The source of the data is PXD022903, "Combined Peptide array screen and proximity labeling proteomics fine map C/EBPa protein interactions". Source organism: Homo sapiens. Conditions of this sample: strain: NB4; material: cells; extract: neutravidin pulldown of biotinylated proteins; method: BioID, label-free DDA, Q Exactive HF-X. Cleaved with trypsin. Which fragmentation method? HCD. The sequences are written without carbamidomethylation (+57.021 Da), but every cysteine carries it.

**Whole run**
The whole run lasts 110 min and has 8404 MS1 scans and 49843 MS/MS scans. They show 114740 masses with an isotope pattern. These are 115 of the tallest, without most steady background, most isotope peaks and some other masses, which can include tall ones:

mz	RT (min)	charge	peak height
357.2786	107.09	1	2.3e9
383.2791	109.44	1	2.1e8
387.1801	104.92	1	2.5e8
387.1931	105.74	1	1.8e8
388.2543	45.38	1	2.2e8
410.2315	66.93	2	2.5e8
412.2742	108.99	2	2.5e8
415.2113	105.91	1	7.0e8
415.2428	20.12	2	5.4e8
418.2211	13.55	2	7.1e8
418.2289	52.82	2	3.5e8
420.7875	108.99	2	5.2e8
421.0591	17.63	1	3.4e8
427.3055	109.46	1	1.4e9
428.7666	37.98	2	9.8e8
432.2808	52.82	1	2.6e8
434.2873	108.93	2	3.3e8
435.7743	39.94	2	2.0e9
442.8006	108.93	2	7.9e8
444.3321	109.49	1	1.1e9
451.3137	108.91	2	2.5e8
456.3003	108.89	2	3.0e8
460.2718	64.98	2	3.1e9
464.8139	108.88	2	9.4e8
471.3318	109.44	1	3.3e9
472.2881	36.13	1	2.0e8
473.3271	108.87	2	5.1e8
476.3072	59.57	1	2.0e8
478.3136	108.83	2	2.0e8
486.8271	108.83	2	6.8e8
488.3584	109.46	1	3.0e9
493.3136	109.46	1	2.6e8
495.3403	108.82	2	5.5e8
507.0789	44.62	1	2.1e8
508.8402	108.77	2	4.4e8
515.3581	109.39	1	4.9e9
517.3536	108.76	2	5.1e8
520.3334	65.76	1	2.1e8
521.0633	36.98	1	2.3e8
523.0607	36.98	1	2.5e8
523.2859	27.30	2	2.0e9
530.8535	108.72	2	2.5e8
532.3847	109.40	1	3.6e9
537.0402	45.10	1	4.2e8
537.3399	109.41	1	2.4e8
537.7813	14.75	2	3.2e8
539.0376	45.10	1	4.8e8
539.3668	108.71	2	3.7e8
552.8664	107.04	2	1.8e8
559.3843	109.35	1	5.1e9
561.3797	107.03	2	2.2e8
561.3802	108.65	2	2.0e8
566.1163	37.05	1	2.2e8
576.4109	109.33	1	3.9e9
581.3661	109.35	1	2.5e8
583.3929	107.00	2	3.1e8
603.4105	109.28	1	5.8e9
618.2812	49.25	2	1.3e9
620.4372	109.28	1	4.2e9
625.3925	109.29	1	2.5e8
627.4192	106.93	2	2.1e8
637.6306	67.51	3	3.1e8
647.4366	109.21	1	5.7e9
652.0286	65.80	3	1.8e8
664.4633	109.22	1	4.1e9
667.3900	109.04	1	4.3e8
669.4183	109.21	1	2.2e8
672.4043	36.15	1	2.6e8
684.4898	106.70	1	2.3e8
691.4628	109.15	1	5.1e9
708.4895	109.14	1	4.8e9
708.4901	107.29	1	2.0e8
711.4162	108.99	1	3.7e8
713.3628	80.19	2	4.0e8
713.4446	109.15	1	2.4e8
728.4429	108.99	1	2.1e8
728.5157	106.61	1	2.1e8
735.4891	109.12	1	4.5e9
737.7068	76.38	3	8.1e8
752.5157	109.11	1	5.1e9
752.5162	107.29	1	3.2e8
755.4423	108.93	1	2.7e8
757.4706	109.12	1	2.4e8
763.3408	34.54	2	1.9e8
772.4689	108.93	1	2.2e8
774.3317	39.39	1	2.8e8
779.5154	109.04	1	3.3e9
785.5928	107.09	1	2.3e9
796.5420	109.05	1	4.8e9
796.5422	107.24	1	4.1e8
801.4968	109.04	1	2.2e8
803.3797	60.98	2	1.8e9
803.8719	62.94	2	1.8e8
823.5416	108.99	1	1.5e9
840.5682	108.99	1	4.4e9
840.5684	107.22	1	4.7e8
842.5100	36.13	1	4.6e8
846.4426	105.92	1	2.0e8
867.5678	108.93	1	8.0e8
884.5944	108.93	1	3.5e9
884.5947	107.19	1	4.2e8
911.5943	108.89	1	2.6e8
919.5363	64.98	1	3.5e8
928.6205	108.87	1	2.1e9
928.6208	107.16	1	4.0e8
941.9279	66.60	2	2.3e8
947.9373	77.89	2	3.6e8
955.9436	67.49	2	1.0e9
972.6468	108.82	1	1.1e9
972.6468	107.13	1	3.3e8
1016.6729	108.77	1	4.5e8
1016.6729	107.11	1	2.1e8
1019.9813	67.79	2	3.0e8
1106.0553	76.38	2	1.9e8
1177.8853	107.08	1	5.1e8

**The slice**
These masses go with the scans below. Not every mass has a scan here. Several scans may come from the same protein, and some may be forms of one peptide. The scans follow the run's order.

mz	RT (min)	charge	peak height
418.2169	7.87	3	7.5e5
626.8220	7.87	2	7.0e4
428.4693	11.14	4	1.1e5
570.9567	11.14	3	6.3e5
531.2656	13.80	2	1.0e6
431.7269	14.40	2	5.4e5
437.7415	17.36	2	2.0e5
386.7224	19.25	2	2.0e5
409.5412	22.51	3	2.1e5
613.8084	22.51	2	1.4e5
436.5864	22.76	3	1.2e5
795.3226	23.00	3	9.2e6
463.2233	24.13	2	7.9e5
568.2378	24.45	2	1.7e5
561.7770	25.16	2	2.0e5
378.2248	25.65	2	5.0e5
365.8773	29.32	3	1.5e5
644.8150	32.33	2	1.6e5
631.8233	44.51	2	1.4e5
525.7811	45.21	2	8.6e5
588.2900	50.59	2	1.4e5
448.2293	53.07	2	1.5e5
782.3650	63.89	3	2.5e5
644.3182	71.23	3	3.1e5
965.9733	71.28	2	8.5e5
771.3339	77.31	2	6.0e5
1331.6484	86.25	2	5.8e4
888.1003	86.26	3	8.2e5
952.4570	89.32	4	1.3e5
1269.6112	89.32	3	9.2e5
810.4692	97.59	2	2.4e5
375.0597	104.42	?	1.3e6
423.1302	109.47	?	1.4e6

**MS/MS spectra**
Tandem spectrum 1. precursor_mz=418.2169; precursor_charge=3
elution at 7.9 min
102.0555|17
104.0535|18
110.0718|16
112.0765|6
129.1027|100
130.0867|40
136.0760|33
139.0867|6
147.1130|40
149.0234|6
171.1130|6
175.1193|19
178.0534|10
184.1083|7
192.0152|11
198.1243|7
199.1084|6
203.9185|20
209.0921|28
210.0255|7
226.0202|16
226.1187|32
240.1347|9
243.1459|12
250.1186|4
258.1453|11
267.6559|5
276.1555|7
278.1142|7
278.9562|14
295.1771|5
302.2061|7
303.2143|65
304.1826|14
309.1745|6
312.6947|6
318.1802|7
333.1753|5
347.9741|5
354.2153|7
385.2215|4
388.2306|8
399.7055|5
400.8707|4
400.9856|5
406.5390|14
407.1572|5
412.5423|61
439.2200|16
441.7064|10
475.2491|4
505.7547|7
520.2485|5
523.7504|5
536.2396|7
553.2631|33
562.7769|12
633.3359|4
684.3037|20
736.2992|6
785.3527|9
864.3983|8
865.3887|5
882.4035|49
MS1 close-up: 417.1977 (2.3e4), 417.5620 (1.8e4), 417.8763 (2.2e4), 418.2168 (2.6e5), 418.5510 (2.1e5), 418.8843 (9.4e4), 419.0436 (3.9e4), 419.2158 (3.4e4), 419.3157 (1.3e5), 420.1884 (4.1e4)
Proposed peptide: KNKPTMNYEK
Confidence: firm, 99%
Close rivals: none
Protein: GA-binding protein alpha chain (GABPA, Q06546)
Assigned peaks:
* 129.1027 = y1-H2O
* 412.5423 = p-NH3+++
* 882.4035 = y7
* 130.0867 = y1-NH3
* 147.1130 = y1
* 553.2631 = y4
* 136.0760 = Imm-Y
* 226.1187 = b2-NH3
* 684.3037 = y5
* 104.0535 = Imm-M
* 102.0555 = Imm-E
* 439.2200 = y3
* 243.1459 = b2
* 562.7769 = y9++
* 258.1453 = y2-H2O
* 441.7064 = y7++
* 785.3527 = y6
* 864.3983 = y7-H2O
* 276.1555 = y2
* 278.1142 = NY internal
* 505.7547 = y8++
* 354.2153 = b3-NH3
* 536.2396 = y4-NH3
* 199.1084 = PT internal
* 736.2992 = PTMNYE internal
* 171.1130 = PT-CO internal
* 407.1572 = NYE internal
* 250.1186 = NY-CO internal

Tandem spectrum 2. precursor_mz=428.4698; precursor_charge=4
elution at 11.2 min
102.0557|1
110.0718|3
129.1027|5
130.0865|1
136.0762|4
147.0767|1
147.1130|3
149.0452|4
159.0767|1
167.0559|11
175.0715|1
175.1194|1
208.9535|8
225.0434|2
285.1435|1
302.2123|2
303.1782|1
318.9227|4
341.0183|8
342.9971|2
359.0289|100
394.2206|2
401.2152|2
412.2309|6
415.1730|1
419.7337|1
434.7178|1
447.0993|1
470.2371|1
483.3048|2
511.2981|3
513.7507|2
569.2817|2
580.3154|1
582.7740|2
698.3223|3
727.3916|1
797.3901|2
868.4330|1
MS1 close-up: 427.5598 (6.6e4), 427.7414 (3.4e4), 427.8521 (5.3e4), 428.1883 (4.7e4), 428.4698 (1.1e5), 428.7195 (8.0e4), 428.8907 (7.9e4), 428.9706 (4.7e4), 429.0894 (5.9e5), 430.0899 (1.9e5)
Proposed peptide: RPASVSSSAAVEHEQR
Confidence: firm, 99%
Close rivals: none
Protein: Interferon regulatory factor 2-binding protein 2 (IRF2BP2, Q7Z5L9)
Assigned peaks:
* 412.2309 = b4
* 110.0718 = Imm-H
* 698.3223 = y5
* 511.2981 = b5
* 569.2817 = y4
* 513.7507 = y9++
* 394.2206 = b4-H2O
* 797.3901 = y6
* 483.3048 = a5
* 303.1782 = y2
* 175.1194 = y1
* 102.0557 = Imm-E
* 434.7178 = y7++
* 580.3154 = b6-H2O
* 470.2371 = y8++
* 868.4330 = y7
* 285.1435 = y4++

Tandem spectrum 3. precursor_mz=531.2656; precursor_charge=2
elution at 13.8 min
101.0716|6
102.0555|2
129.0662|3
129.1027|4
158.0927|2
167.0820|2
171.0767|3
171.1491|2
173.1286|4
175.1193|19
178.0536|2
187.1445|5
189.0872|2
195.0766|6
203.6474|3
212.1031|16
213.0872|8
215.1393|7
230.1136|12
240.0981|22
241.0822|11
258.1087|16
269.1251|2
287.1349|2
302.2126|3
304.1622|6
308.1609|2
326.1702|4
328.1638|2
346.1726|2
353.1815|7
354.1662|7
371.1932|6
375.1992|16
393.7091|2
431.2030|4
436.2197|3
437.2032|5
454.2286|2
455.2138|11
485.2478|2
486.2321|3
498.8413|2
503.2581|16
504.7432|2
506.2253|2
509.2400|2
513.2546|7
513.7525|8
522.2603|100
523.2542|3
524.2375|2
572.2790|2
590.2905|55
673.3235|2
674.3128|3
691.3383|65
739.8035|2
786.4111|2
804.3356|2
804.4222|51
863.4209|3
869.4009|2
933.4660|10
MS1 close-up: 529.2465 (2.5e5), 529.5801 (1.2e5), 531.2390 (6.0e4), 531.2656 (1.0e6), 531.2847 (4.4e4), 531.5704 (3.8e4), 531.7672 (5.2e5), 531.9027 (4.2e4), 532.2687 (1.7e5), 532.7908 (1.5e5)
Proposed peptide: QELTSQAER
Confidence: firm, 99%
Close rivals: none
Protein: Nuclear mitotic apparatus protein 1 (NUMA1, Q14980)
Assigned peaks:
* 522.2603 = p-H2O++
* 691.3383 = y6
* 590.2905 = y5
* 804.4222 = y7
* 240.0981 = b2-H2O
* 175.1193 = y1
* 503.2581 = y4
* 375.1992 = y3
* 258.1087 = b2
* 230.1136 = a2
* 455.2138 = b4-NH3
* 241.0822 = b2-NH3
* 933.4660 = y8
* 215.1393 = LT internal
* 354.1662 = b3-NH3
* 353.1815 = b3-H2O
* 101.0716 = a1
* 304.1622 = y2
* 371.1932 = b3
* 187.1445 = LT-CO internal
* 486.2321 = y4-NH3
* 674.3128 = y6-NH3
* 171.0767 = TS-H2O internal
* 869.4009 = b8-H2O
* 393.7091 = y7-H2O++
* 673.3235 = y6-H2O
* 572.2790 = y5-H2O
* 189.0872 = TS internal
* 786.4111 = y7-H2O
* 287.1349 = y2-NH3
* 346.1726 = y6++
* 454.2286 = b4-H2O
* 102.0555 = Imm-E
* 158.0927 = y1-NH3
* 485.2478 = y4-H2O

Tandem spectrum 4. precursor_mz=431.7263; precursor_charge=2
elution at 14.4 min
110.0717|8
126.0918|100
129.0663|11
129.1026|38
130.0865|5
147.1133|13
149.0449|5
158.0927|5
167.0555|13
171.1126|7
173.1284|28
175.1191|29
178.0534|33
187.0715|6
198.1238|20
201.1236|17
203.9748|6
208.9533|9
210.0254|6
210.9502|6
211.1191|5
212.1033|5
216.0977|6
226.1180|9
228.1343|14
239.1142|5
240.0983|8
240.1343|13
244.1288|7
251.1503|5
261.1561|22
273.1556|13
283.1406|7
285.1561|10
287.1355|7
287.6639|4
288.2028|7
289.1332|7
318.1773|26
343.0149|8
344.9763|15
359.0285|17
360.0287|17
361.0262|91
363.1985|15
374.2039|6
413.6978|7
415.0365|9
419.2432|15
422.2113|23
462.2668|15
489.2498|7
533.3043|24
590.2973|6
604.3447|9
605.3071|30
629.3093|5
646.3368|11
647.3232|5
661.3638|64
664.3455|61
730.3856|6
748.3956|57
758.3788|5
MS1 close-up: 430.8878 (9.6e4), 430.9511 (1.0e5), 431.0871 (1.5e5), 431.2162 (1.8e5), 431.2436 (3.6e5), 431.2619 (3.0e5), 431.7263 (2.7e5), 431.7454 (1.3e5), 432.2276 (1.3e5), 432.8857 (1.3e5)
Proposed peptide: KEADMLR
Confidence: good, 90%
Close rivals: none
Protein: Histone-lysine N-methyltransferase 2D (KMT2D, O14686)
Assigned peaks:
* 605.3071 = y5
* 175.1191 = y1
* 419.2432 = y3
* 240.1343 = b2-H2O
* 288.2028 = y2
* 158.0927 = y1-NH3
Likely also present: LSGAAVSTR, charge 2, m/z 431.24; its peaks: b2 201.1236, y3 363.1985, y4 462.2668, y5 533.3043, y6 604.3447, y7 661.3638, y8 748.3956

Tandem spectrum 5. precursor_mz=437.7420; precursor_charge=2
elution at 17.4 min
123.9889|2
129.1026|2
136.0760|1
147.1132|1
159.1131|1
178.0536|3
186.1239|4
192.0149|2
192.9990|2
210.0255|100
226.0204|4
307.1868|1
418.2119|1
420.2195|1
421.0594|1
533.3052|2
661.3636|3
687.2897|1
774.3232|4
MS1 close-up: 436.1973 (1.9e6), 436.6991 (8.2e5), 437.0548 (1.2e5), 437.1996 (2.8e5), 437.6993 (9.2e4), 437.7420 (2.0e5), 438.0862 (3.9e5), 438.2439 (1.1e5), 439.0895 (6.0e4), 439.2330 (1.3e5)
Proposed peptide: NVQLSTGR
Confidence: good, 90%
Close rivals: none
Protein: Histone-lysine N-methyltransferase 2D (KMT2D, O14686)
Assigned peaks:
* 186.1239 = a2
* 661.3636 = y6
* 533.3052 = y5
* 420.2195 = y4

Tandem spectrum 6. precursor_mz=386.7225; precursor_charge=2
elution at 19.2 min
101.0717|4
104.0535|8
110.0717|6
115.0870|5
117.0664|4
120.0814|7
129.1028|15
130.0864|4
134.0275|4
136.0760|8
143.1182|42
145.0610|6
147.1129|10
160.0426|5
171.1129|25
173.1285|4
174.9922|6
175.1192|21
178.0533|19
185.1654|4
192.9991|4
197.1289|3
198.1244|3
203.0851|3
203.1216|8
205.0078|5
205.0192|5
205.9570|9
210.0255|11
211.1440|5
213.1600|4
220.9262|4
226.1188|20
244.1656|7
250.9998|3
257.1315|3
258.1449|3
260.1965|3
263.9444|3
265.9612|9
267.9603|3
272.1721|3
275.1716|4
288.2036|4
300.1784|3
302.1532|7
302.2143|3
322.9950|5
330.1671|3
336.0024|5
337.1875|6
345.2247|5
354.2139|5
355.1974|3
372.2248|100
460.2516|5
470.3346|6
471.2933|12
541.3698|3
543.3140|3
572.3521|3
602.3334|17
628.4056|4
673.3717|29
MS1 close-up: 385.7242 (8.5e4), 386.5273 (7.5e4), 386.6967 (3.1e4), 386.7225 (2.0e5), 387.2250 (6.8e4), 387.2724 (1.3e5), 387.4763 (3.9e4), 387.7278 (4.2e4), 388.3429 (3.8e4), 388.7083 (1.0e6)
Proposed peptide: VAMVPQK
Confidence: firm, 99%
Close rivals: none
Protein: Protein lin-9 homolog (LIN9, Q5TKA1)
Assigned peaks:
* 372.2248 = y3
* 143.1182 = a2
* 673.3717 = y6
* 171.1129 = b2
* 226.1188 = PQ internal
* 602.3334 = y5
* 129.1028 = y1-H2O
* 471.2933 = y4
* 147.1129 = y1
* 104.0535 = Imm-M
* 302.1532 = b3
* 337.1875 = y6++
* 354.2139 = y3-H2O
* 130.0864 = y1-NH3
* 275.1716 = y2
* 101.0717 = Imm-Q
* 258.1449 = y2-NH3
* 203.0851 = AM internal
* 355.1974 = y3-NH3
* 198.1244 = PQ-CO internal
* 197.1289 = VP internal

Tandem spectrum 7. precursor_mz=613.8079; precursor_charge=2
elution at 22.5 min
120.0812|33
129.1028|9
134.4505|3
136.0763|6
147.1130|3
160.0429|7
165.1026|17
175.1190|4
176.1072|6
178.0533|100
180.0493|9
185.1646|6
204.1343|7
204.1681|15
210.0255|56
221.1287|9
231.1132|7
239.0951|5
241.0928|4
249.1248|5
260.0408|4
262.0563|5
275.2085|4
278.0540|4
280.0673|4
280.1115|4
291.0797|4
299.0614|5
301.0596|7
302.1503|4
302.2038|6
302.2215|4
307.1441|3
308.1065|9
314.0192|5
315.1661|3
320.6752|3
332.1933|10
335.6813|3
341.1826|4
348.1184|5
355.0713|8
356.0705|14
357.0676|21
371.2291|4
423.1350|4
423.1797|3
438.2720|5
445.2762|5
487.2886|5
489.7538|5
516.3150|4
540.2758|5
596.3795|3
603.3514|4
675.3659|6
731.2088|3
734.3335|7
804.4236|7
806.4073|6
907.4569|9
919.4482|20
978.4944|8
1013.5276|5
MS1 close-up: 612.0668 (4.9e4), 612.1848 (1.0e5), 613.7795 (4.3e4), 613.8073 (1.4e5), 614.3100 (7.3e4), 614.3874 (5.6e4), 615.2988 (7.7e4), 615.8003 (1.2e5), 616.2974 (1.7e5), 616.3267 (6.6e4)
Proposed peptide: FTATMSTPDKK
Confidence: firm, 99%
Close rivals: none
Protein: Protein lin-9 homolog (LIN9, Q5TKA1)
Assigned peaks:
* 120.0812 = Imm-F
* 221.1287 = a2
* 129.1028 = y1-H2O
* 907.4569 = y8
* 978.4944 = y9
* 231.1132 = b2-H2O
* 675.3659 = y6
* 806.4073 = y7
* 540.2758 = y10++
* 487.2886 = y4
* 249.1248 = b2
* 489.7538 = y9++
* 302.1503 = b3-H2O
* 275.2085 = y2
* 147.1130 = y1
Likely also present: FCDNSSAIQGK, charge 2, m/z 613.78; its peaks: y2 204.1343, b2 308.1065, y3 332.1933, b3 423.1350, y4 445.2762, y5 516.3150, y6 603.3514, y8 804.4236, y9 919.4482

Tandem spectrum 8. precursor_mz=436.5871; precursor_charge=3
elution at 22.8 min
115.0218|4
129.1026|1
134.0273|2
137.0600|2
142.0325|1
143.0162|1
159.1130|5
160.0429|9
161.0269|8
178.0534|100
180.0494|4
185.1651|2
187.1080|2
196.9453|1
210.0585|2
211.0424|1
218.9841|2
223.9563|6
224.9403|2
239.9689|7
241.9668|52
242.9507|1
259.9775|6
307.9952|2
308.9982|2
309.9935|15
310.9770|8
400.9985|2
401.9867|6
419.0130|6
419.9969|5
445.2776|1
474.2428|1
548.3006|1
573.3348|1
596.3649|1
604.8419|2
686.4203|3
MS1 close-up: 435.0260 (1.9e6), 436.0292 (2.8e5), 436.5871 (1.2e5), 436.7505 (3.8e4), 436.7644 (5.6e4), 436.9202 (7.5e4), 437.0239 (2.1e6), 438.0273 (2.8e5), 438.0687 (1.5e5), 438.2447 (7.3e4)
Proposed peptide: VLEEQIGVHRK
Confidence: good, 90%
Close rivals: none
Protein: Histone-lysine N-methyltransferase 2D (KMT2D, O14686)
Assigned peaks:
* 185.1651 = a2
* 604.8419 = y10++
* 129.1026 = y1-H2O
* 596.3649 = y5
* 548.3006 = y9++

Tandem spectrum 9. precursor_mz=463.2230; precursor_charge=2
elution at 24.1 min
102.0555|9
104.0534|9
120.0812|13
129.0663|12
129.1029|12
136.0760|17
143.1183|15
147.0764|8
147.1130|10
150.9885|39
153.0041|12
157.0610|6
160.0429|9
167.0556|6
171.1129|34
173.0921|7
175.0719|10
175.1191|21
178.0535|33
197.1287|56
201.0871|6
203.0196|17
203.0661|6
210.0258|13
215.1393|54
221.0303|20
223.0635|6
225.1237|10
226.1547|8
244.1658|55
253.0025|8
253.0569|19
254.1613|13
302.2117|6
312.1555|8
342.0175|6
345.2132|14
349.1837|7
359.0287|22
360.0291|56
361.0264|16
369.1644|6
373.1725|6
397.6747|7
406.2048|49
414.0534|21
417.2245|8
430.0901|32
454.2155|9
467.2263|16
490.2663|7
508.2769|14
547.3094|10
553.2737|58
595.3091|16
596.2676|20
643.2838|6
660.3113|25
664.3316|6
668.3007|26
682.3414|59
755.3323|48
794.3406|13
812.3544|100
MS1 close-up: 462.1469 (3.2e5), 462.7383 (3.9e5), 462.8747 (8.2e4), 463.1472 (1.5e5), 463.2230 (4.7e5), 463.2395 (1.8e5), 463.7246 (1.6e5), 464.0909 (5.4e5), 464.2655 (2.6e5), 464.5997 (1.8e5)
Proposed peptide: LGSDFGSSR
Confidence: firm, 99%
Close rivals: none
Protein: Interferon regulatory factor 2-binding protein 2 (IRF2BP2, Q7Z5L9)
Assigned peaks:
* 812.3544 = y8
* 553.2737 = y5
* 406.2048 = y4
* 755.3323 = y7
* 171.1129 = b2
* 668.3007 = y6
* 175.1191 = y1
* 143.1183 = a2
* 794.3406 = y8-H2O
* 120.0812 = Imm-F
* 454.2155 = p-H2O++
* 397.6747 = y8-H2O++
* 349.1837 = y3
* 373.1725 = b4
* 369.1644 = y7-H2O++

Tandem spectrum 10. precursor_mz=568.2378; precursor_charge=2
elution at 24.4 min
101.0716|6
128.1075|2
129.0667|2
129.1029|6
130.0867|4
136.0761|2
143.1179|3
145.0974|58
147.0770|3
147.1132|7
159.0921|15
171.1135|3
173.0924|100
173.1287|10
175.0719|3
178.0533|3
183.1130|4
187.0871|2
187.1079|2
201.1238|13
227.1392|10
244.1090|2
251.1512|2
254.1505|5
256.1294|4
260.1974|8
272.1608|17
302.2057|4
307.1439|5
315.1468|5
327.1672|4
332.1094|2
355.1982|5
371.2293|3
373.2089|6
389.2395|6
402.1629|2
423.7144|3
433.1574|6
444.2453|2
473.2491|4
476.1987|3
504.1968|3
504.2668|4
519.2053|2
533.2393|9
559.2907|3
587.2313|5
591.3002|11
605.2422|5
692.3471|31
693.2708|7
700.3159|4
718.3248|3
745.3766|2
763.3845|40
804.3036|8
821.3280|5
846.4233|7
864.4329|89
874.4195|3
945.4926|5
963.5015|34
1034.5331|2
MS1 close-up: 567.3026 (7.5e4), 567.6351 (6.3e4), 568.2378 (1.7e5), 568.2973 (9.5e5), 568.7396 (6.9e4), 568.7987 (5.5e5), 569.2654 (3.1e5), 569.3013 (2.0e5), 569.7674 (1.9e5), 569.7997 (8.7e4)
Proposed peptide: AGWQCPECK
Confidence: good, 90%
Close rivals: none
Protein: Histone-lysine N-methyltransferase 2D (KMT2D, O14686) (or a close relative)
Assigned peaks:
* 159.0921 = Imm-W
* 533.2393 = y4
* 804.3036 = y6-NH3
* 147.1132 = y1
* 693.2708 = y5
* 101.0716 = a2
* 129.1029 = y1-H2O
* 315.1468 = b3
* 821.3280 = y6
* 307.1439 = y2
* 130.0867 = y1-NH3
* 129.0667 = b2
* 402.1629 = y6-H2O++

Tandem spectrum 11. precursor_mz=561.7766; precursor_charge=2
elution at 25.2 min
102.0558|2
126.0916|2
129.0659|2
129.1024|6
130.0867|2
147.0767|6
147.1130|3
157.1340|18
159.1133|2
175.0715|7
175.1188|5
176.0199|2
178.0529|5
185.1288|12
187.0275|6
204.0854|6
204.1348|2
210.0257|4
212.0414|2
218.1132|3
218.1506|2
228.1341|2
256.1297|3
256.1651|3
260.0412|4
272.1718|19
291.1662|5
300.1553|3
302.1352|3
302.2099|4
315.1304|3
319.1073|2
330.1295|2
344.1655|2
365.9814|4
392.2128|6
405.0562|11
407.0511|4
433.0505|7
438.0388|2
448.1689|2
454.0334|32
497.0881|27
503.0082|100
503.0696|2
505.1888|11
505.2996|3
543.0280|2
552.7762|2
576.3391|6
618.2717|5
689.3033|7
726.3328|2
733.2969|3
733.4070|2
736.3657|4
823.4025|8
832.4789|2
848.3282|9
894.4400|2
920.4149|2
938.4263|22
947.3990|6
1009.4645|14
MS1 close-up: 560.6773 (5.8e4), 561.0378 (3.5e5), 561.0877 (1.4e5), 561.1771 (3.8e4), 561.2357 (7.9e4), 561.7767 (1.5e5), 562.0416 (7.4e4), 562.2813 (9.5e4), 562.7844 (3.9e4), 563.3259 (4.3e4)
Proposed peptide: IADSCALTSGK
Confidence: firm, 99%
Close rivals: none
Protein: Forkhead box protein J2 (FOXJ2, Q9P0K8)
Assigned peaks:
* 938.4263 = y9
* 157.1340 = a2
* 1009.4645 = y10
* 185.1288 = b2
* 823.4025 = y8
* 129.1024 = y1-H2O
* 576.3391 = y6
* 392.2128 = y4
* 291.1662 = y3
* 736.3657 = y7
* 147.1130 = y1
* 300.1553 = b3
* 505.2996 = y5
* 130.0867 = y1-NH3
* 204.1348 = y2
* 920.4149 = y9-H2O
* 319.1073 = SCA internal
* 552.7762 = p-H2O++

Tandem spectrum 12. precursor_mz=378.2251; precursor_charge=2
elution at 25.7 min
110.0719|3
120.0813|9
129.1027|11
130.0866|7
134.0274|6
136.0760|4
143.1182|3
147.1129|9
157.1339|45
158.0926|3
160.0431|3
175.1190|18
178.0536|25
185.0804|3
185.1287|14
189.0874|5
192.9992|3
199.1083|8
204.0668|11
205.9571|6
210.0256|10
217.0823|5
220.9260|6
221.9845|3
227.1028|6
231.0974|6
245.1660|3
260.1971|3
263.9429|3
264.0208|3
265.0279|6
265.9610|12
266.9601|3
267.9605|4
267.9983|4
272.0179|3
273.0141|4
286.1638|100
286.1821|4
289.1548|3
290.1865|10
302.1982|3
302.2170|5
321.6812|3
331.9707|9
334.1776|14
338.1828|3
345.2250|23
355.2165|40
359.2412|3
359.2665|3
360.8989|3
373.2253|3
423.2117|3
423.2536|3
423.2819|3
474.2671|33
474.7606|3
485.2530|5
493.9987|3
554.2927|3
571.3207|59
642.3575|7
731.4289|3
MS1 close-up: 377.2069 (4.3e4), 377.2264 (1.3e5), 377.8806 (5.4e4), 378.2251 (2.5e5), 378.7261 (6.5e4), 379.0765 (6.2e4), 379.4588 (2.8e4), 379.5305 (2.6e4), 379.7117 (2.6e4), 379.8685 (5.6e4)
Proposed peptide: LAPEGLR
Confidence: firm, 98%
Close rivals: none
Protein: Histone-lysine N-methyltransferase 2D (KMT2D, O14686) (or a close relative)
Assigned peaks:
* 286.1638 = y5++
* 571.3207 = y5
* 157.1339 = a2
* 474.2671 = y4
* 345.2250 = y3
* 175.1190 = y1
* 185.1287 = b2
* 199.1083 = PE-CO internal
* 642.3575 = y6
* 227.1028 = PE internal
* 321.6812 = y6++
* 554.2927 = y5-NH3
* 158.0926 = y1-NH3

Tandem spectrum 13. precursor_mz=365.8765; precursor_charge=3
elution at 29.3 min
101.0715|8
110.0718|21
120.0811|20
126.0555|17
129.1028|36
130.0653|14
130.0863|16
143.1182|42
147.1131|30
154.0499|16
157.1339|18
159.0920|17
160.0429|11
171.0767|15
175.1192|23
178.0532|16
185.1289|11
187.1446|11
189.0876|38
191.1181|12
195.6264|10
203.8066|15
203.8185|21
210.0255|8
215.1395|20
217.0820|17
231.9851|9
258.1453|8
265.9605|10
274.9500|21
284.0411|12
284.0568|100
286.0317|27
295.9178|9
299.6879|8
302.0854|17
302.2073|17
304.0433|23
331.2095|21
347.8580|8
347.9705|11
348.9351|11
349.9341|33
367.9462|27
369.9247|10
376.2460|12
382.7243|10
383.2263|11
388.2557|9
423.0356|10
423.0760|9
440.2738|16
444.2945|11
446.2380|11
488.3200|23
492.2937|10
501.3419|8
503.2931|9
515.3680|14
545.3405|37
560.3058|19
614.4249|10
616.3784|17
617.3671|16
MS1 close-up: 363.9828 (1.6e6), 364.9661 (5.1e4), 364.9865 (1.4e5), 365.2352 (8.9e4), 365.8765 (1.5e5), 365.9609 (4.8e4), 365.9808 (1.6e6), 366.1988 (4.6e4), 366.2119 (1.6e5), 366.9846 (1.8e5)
Proposed peptide: SEAGHLLLQK
Confidence: firm, 99%
Close rivals: none
Protein: Histone-lysine N-methyltransferase 2D (KMT2D, O14686)
Assigned peaks:
* 189.0876 = a2
* 129.1028 = y1-H2O
* 147.1131 = y1
* 110.0718 = Imm-H
* 217.0820 = b2
* 130.0863 = y1-NH3
* 440.2738 = y8++
* 376.2460 = y6++
* 614.4249 = y5
* 388.2557 = y3
* 258.1453 = y2-NH3
* 501.3419 = y4
* 101.0715 = Imm-Q

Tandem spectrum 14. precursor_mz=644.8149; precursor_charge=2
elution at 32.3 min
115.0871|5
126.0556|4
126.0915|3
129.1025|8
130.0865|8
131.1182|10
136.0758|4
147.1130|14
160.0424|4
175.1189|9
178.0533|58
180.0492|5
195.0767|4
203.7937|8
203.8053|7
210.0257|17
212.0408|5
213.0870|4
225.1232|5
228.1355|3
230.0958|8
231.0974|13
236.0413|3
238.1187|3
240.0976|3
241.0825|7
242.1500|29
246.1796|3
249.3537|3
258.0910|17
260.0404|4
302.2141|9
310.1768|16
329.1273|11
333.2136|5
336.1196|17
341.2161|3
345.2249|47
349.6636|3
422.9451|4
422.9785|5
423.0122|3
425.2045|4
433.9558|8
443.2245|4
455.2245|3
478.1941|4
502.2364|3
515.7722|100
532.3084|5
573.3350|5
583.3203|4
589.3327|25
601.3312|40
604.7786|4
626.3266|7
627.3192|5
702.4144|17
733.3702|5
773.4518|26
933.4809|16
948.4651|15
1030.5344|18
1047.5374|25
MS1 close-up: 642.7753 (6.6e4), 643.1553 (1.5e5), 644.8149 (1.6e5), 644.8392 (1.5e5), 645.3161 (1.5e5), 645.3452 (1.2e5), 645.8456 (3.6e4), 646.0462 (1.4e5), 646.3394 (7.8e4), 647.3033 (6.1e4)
Proposed peptide: EEPCALGAQSVK
Confidence: firm, 99%
Close rivals: none
Protein: Histone-lysine N-methyltransferase 2D (KMT2D, O14686)
Assigned peaks:
* 515.7722 = y10++
* 242.1500 = ALG internal
* 773.4518 = y8
* 589.3327 = y6
* 1030.5344 = y10
* 702.4144 = y7
* 933.4809 = y9
* 147.1130 = y1
* 231.0974 = a2
* 329.1273 = PCA internal
* 129.1025 = y1-H2O
* 130.0865 = y1-NH3
* 241.0825 = b2-H2O
* 333.2136 = y3
* 532.3084 = y5
* 246.1796 = y2

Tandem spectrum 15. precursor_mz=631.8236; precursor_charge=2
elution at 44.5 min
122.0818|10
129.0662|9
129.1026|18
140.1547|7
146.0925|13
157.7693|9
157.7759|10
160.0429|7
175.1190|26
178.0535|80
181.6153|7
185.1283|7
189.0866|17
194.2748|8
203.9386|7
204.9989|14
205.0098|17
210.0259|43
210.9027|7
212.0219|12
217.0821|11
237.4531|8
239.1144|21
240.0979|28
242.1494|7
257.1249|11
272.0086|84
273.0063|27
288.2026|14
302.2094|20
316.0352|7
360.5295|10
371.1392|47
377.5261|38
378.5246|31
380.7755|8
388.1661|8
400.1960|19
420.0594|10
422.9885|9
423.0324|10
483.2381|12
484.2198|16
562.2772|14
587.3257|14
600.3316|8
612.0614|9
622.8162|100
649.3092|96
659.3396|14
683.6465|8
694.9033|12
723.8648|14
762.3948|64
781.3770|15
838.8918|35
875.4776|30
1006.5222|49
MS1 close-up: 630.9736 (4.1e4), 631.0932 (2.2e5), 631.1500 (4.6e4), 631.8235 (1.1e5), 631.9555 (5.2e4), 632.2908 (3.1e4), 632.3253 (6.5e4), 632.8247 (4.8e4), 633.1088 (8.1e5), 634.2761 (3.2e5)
Proposed peptide: QQMLISCVQR
Confidence: firm, 99%
Close rivals: none
Protein: Transcriptional regulator ATRX (ATRX, P46100)
Assigned peaks:
* 622.8162 = p-H2O++
* 649.3092 = y5
* 762.3948 = y6
* 1006.5222 = y8
* 371.1392 = b3-NH3
* 875.4776 = y7
* 240.0979 = b2-NH3
* 175.1190 = y1
* 239.1144 = b2-H2O
* 484.2198 = b4-NH3
* 562.2772 = y4
* 483.2381 = b4-H2O
* 257.1249 = b2
* 388.1661 = b3

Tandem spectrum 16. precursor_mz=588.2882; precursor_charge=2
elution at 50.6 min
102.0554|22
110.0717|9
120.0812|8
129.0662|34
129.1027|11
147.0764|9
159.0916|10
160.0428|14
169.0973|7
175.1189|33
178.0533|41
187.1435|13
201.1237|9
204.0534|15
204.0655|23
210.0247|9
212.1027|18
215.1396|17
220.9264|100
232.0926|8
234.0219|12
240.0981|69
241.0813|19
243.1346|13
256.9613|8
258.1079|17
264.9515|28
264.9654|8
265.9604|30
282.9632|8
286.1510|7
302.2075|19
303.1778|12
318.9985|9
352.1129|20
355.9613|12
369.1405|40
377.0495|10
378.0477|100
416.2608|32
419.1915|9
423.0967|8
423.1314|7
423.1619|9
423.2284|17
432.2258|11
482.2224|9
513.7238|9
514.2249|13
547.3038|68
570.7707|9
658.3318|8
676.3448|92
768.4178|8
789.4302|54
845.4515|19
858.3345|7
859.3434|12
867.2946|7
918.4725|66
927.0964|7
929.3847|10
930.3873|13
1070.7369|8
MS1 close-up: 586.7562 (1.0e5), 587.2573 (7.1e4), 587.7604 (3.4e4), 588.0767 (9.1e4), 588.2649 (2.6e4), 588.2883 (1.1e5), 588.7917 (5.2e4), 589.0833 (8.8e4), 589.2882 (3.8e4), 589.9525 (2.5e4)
Proposed peptide: EQELEMLQR
Confidence: firm, 99%
Close rivals: none
Protein: Splicing factor Cactin (CACTIN, Q8WUQ7)
Assigned peaks:
* 676.3448 = y5
* 240.0981 = b2-H2O
* 547.3038 = y4
* 918.4725 = y7
* 789.4302 = y6
* 369.1405 = b3-H2O
* 175.1189 = y1
* 416.2608 = y3
* 102.0554 = a1
* 241.0813 = b2-NH3
* 258.1079 = b2
* 215.1396 = EL-CO internal
* 243.1346 = EL internal
* 303.1778 = y2
* 482.2224 = b4-H2O
* 658.3318 = y5-H2O
* 286.1510 = y2-NH3

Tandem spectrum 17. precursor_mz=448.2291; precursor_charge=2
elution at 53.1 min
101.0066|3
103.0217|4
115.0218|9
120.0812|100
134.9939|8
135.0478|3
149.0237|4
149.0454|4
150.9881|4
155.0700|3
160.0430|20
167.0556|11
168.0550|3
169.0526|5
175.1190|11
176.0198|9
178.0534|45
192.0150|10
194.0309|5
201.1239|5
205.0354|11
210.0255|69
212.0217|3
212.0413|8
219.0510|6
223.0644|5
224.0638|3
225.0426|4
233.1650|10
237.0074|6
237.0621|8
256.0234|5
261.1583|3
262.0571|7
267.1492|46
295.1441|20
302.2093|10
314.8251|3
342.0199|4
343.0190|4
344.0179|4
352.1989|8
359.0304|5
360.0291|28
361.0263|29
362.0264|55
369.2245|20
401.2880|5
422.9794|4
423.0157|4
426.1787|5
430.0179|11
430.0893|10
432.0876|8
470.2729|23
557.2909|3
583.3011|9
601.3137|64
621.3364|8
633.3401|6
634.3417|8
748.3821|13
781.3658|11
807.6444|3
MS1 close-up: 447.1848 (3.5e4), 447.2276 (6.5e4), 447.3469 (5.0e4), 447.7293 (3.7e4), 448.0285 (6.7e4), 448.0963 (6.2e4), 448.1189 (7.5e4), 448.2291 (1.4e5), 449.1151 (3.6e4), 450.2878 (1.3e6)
Proposed peptide: FFMTPPR
Confidence: firm, 99%
Close rivals: none
Protein: Protein lin-9 homolog (LIN9, Q5TKA1)
Assigned peaks:
* 120.0812 = Imm-F
* 601.3137 = y5
* 267.1492 = a2
* 470.2729 = y4
* 369.2245 = y3
* 295.1441 = b2
* 748.3821 = y6
* 175.1190 = y1
* 583.3011 = y5-H2O
* 352.1989 = y3-NH3

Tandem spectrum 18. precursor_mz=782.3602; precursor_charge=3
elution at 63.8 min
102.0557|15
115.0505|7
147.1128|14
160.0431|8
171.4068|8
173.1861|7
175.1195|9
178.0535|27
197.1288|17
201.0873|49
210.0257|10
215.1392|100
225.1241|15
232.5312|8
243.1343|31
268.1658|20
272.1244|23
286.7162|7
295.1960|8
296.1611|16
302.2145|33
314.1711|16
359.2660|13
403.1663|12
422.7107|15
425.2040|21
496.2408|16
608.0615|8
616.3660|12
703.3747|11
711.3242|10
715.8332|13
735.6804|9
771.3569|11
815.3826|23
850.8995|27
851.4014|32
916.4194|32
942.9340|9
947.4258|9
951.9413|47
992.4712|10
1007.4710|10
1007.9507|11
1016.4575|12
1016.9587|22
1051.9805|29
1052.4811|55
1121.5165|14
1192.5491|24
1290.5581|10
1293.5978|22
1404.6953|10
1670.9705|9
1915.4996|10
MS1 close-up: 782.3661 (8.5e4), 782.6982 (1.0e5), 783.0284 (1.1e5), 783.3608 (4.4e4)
Proposed peptide: ELAEAMAAQHTAESECEQLVK
Confidence: good, 90%
Close rivals: none
Protein: Nuclear mitotic apparatus protein 1 (NUMA1, Q14980)
Assigned peaks:
* 215.1392 = a2
* 1052.4811 = b10
* 201.0873 = AE internal
* 951.9413 = y17++
* 916.4194 = y16++
* 851.4014 = y15++ 13C
* 243.1343 = b2
* 1051.9805 = y19++
* 850.8995 = y15++
* 1192.5491 = y10
* 815.3826 = y14++
* 272.1244 = AEA internal
* 1293.5978 = y11
* 1016.9587 = y18++ 13C
* 425.2040 = b4-H2O
* 314.1711 = b3
* 296.1611 = b3-H2O
* 496.2408 = b5-H2O
* 102.0557 = a1
* 225.1241 = b2-H2O
* 147.1128 = y1
* 1121.5165 = y9
* 715.8332 = y12++
* 359.2660 = y3
* 1016.4575 = y18++
* 616.3660 = y5
* 403.1663 = AEAM internal
* 1007.9507 = y18-NH3++
* 992.4712 = y8
* 942.9340 = y17-H2O++

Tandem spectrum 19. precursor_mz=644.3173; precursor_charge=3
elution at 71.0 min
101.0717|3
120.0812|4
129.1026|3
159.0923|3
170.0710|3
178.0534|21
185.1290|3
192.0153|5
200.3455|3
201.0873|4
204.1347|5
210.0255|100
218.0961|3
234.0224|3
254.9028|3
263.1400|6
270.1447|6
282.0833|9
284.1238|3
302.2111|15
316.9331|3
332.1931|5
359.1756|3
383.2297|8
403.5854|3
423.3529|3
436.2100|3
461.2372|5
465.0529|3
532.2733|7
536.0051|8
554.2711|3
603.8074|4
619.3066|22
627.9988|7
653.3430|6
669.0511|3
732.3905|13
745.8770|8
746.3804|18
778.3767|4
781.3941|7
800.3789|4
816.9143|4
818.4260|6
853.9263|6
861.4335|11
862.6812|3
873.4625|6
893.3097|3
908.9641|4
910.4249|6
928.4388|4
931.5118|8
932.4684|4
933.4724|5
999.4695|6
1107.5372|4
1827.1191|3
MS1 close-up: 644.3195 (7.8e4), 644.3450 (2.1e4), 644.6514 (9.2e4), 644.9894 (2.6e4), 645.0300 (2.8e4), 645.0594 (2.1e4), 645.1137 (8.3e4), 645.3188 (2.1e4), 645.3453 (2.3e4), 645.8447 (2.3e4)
Proposed peptide: GPADSLSTAAGAAELSAEGAGK
Confidence: good, 90%
Close rivals: none
Protein: Interferon regulatory factor 2-binding protein 2 (IRF2BP2, Q7Z5L9)
Assigned peaks:
* 619.3066 = y7
* 732.3905 = y8
* 861.4335 = y9
* 532.2733 = y6
* 910.4249 = b11-H2O
* 999.4695 = b12
* 461.2372 = y5
* 204.1347 = y2
* 332.1931 = y4
* 800.3789 = b9
* 928.4388 = b11
* 932.4684 = y10
* 284.1238 = PAD internal
* 129.1026 = y1-H2O

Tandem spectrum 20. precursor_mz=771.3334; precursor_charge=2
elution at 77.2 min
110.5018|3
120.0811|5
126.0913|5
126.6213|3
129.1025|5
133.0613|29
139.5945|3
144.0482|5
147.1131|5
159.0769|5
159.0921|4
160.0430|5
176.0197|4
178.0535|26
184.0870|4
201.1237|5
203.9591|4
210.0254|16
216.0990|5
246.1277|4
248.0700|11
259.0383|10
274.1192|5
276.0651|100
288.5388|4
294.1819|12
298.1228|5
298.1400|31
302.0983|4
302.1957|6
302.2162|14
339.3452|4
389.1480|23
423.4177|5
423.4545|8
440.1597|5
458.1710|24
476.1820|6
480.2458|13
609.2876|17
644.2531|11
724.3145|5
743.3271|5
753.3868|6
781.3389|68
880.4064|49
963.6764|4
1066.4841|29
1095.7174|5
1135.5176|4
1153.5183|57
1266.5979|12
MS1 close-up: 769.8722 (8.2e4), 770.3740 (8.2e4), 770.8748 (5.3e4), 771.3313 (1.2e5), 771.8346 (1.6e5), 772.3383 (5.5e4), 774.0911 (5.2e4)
Proposed peptide: DCISWVGDEGEFK
Confidence: firm, 99%
Close rivals: none
Protein: GA-binding protein alpha chain (GABPA, Q06546)
Assigned peaks:
* 276.0651 = b2
* 781.3389 = y7
* 1153.5183 = y10
* 880.4064 = y8
* 1066.4841 = y9
* 458.1710 = b4-H2O
* 389.1480 = b3
* 609.2876 = y5
* 480.2458 = y4
* 294.1819 = y2
* 1266.5979 = y11
* 248.0700 = a2
* 644.2531 = b5-H2O
* 476.1820 = b4
* 201.1237 = IS internal
* 129.1025 = y1-H2O
* 724.3145 = y6
* 274.1192 = SW internal
* 147.1131 = y1
* 120.0811 = Imm-F
* 159.0921 = Imm-W
* 302.0983 = GDE internal

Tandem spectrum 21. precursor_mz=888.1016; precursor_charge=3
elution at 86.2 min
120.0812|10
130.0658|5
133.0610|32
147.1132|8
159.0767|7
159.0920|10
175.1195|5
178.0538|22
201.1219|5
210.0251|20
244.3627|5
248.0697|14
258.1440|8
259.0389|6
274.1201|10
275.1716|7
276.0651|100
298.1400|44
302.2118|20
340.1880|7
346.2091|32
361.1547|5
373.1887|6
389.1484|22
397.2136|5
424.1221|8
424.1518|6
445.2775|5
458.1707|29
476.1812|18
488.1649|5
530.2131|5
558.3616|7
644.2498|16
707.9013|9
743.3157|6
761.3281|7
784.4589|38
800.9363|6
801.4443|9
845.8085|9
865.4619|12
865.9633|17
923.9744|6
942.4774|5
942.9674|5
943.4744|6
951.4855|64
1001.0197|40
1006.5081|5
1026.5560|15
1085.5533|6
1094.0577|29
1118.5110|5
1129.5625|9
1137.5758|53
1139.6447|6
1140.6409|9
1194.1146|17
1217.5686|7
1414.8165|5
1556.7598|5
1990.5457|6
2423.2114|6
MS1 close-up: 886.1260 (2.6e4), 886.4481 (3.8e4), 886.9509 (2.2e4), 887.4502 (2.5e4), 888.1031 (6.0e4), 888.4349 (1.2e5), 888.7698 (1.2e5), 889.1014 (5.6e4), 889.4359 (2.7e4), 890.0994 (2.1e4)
Relative to scan 20, this peptide measures about 1120.63 Da heavier. The peaks in common include scan 20's b2, b3, b4 and y1. Shifted by that mass: scan 20's y2 to 1414.8165 (y12 here).
Proposed peptide: DCISWVGDEGEFKLNQPELVAQK
Confidence: firm, 99%
Close rivals: none
Protein: GA-binding protein alpha chain (GABPA, Q06546)
Assigned peaks:
* 276.0651 = b2
* 951.4855 = y17++
* 1137.5758 = y20++
* 1001.0197 = y18++
* 784.4589 = y7
* 346.2091 = y3
* 458.1707 = b4-H2O
* 1094.0577 = y19++
* 389.1484 = b3
* 476.1812 = b4
* 865.9633 = y15++ 13C
* 1194.1146 = y21++
* 644.2498 = b5-H2O
* 1026.5560 = y9
* 248.0697 = a2
* 865.4619 = y15++
* 274.1201 = CI internal
* 120.0812 = Imm-F
* 159.0920 = Imm-W
* 801.4443 = y14++ 13C
* 707.9013 = y12++
* 258.1440 = y2-NH3
* 147.1132 = y1
* 558.3616 = y5
* 275.1716 = y2
* 761.3281 = b6
* 340.1880 = PEL internal
* 943.4744 = y17-NH3++ 13C
* 743.3157 = b6-H2O
* 1139.6447 = y10
* 800.9363 = y14++
* 1085.5533 = y19-NH3++
* 373.1887 = SWV internal
* 445.2775 = y4
* 942.4774 = y17-H2O++
* 361.1547 = a3
* 1414.8165 = y12
* 942.9674 = y17-NH3++
* 201.1219 = IS internal

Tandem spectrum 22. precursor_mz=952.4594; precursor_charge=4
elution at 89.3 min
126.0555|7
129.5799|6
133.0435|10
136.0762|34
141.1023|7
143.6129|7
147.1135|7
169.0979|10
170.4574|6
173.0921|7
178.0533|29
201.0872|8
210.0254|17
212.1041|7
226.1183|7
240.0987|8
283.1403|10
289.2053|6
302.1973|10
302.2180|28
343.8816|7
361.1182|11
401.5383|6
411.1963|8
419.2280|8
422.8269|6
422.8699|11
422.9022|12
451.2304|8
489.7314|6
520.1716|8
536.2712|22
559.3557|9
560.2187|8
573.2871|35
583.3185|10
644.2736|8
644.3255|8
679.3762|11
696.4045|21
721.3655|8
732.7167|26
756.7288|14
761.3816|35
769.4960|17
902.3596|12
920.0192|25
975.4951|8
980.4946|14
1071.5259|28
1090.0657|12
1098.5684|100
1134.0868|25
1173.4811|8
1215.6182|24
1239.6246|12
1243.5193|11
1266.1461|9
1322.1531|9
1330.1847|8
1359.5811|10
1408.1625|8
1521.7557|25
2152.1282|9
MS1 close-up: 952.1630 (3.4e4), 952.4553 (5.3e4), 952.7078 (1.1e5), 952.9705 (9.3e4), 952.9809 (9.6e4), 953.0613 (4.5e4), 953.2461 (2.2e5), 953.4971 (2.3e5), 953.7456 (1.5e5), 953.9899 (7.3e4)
Proposed peptide: AECTEESIVEQTYAPAECVSQAIDINEPIGNLKK
Confidence: good, 90%
Close rivals: none
Protein: GA-binding protein alpha chain (GABPA, Q06546)
Assigned peaks:
* 1098.5684 = y20++
* 136.0762 = Imm-Y
* 732.7167 = y20+++
* 1134.0868 = y21++
* 1215.6182 = y22++
* 769.4960 = y7
* 902.3596 = b8-H2O
* 1090.0657 = y20-NH3++
* 361.1182 = b3
* 133.0435 = Imm-C(cam)
* 1359.5811 = b12-H2O
* 559.3557 = y5
* 1266.1461 = y23++
* 201.0872 = b2
* 520.1716 = ECTE internal
* 1330.1847 = y24++
* 644.2736 = PAECVS internal
* 147.1135 = y1
* 173.0921 = a2

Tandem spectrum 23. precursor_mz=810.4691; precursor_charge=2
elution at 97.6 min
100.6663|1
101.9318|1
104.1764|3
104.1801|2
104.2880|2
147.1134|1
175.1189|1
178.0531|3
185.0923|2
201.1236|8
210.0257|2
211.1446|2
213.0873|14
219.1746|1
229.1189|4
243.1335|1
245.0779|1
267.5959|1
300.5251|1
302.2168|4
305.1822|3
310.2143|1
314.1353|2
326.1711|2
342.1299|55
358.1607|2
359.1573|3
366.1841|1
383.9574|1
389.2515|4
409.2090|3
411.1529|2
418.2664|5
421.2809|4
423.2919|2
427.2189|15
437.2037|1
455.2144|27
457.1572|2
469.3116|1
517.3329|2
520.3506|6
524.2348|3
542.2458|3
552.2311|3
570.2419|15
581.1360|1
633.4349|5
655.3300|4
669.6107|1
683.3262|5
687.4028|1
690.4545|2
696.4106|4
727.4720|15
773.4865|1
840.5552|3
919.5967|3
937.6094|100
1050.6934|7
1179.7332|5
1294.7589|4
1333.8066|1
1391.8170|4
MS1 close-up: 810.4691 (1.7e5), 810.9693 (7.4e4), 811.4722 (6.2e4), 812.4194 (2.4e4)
Proposed peptide: DLPDEIPLPLVIGTK
Confidence: firm, 99%
Close rivals: none
Protein: Protein lin-9 homolog (LIN9, Q5TKA1)
Assigned peaks:
* 937.6094 = y9
* 342.1299 = PDE internal
* 455.2144 = LPDE internal
* 570.2419 = b5
* 727.4720 = y7
* 213.0873 = PD internal
* 201.1236 = a2
* 1050.6934 = y10
* 520.3506 = PLPLV internal
* 633.4349 = PLPLVI internal
* 418.2664 = y4
* 683.3262 = b6
* 1179.7332 = y11
* 696.4106 = y13++
* 1391.8170 = y13
* 421.2809 = IPLP internal
* 655.3300 = a6
* 229.1189 = b2
* 1294.7589 = y12
* 552.2311 = b5-H2O
* 919.5967 = y9-H2O
* 305.1822 = y3
* 542.2458 = a5
* 840.5552 = y8
* 358.1607 = DEI internal
* 185.0923 = PD-CO internal
* 211.1446 = LP internal
* 517.3329 = y5
* 326.1711 = b3
* 469.3116 = y9++
* 147.1134 = y1
* 243.1335 = EI internal
* 687.4028 = y13-H2O++
* 310.2143 = PLV internal
* 245.0779 = DE internal

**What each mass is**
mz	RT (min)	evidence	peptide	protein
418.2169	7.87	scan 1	KNKPTMNYEK	GABPA
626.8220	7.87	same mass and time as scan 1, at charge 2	KNKPTMNYEK	GABPA
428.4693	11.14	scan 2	RPASVSSSAAVEHEQR	IRF2BP2
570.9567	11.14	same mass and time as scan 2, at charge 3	RPASVSSSAAVEHEQR	IRF2BP2
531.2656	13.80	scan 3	QELTSQAER	NUMA1
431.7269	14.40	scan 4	KEADMLR	KMT2D
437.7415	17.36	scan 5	NVQLSTGR	KMT2D
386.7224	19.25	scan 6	VAMVPQK	LIN9
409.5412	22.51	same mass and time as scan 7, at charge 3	FTATMSTPDKK	LIN9
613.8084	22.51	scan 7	FTATMSTPDKK	LIN9
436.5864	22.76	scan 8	VLEEQIGVHRK	KMT2D
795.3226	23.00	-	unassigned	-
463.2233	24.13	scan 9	LGSDFGSSR	IRF2BP2
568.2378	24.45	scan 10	AGWQCPECK	KMT2D (or a close relative)
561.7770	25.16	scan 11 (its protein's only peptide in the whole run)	IADSCALTSGK	FOXJ2 (rests on one peptide)
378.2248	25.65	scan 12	LAPEGLR	KMT2D (or a close relative)
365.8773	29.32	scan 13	SEAGHLLLQK	KMT2D
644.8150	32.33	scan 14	EEPCALGAQSVK	KMT2D
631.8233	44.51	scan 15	QQMLISCVQR	ATRX
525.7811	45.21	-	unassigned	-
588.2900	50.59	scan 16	EQELEMLQR	CACTIN
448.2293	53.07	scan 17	FFMTPPR	LIN9
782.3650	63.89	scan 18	ELAEAMAAQHTAESECEQLVK	NUMA1
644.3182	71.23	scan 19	GPADSLSTAAGAAELSAEGAGK	IRF2BP2
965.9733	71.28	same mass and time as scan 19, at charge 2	GPADSLSTAAGAAELSAEGAGK	IRF2BP2
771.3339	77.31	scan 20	DCISWVGDEGEFK	GABPA
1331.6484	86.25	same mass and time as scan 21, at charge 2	DCISWVGDEGEFKLNQPELVAQK	GABPA
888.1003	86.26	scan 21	DCISWVGDEGEFKLNQPELVAQK	GABPA
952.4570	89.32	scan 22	AECTEESIVEQTYAPAECVSQAIDINEPIGNLKK	GABPA
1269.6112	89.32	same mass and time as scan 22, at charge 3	AECTEESIVEQTYAPAECVSQAIDINEPIGNLKK	GABPA
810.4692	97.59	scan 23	DLPDEIPLPLVIGTK	LIN9
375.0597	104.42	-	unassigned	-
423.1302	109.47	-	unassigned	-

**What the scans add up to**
- Scans 1, 20, 21 and 22: 4 peptides of GA-binding protein alpha chain (GABPA, Q06546). These scans cover residues 20-53, 337-359 and 364-373 of its 454 residues.
- Scans 2, 9 and 19: 3 peptides of Interferon regulatory factor 2-binding protein 2 (IRF2BP2, Q7Z5L9). These scans cover residues 129-137, 237-252 and 268-289 of its 587 residues.
- Scans 3 and 18: 2 peptides of Nuclear mitotic apparatus protein 1 (NUMA1, Q14980). These scans cover residues 788-808 and 1313-1321 of its 2115 residues.
- Scans 4, 5, 8, 10, 12, 13 and 14: 7 peptides of Histone-lysine N-methyltransferase 2D (KMT2D, O14686). These scans cover residues 266-274, 2916-2922, 3527-3537, 4421-4432, 4456-4465, 4471-4478 and 5276-5282 of its 5537 residues. 2 of the peptides could also come from a close relative.
- Scans 6, 7, 17 and 23: 4 peptides of Protein lin-9 homolog (LIN9, Q5TKA1). These scans cover residues 83-100, 211-225 and 294-300 of its 542 residues.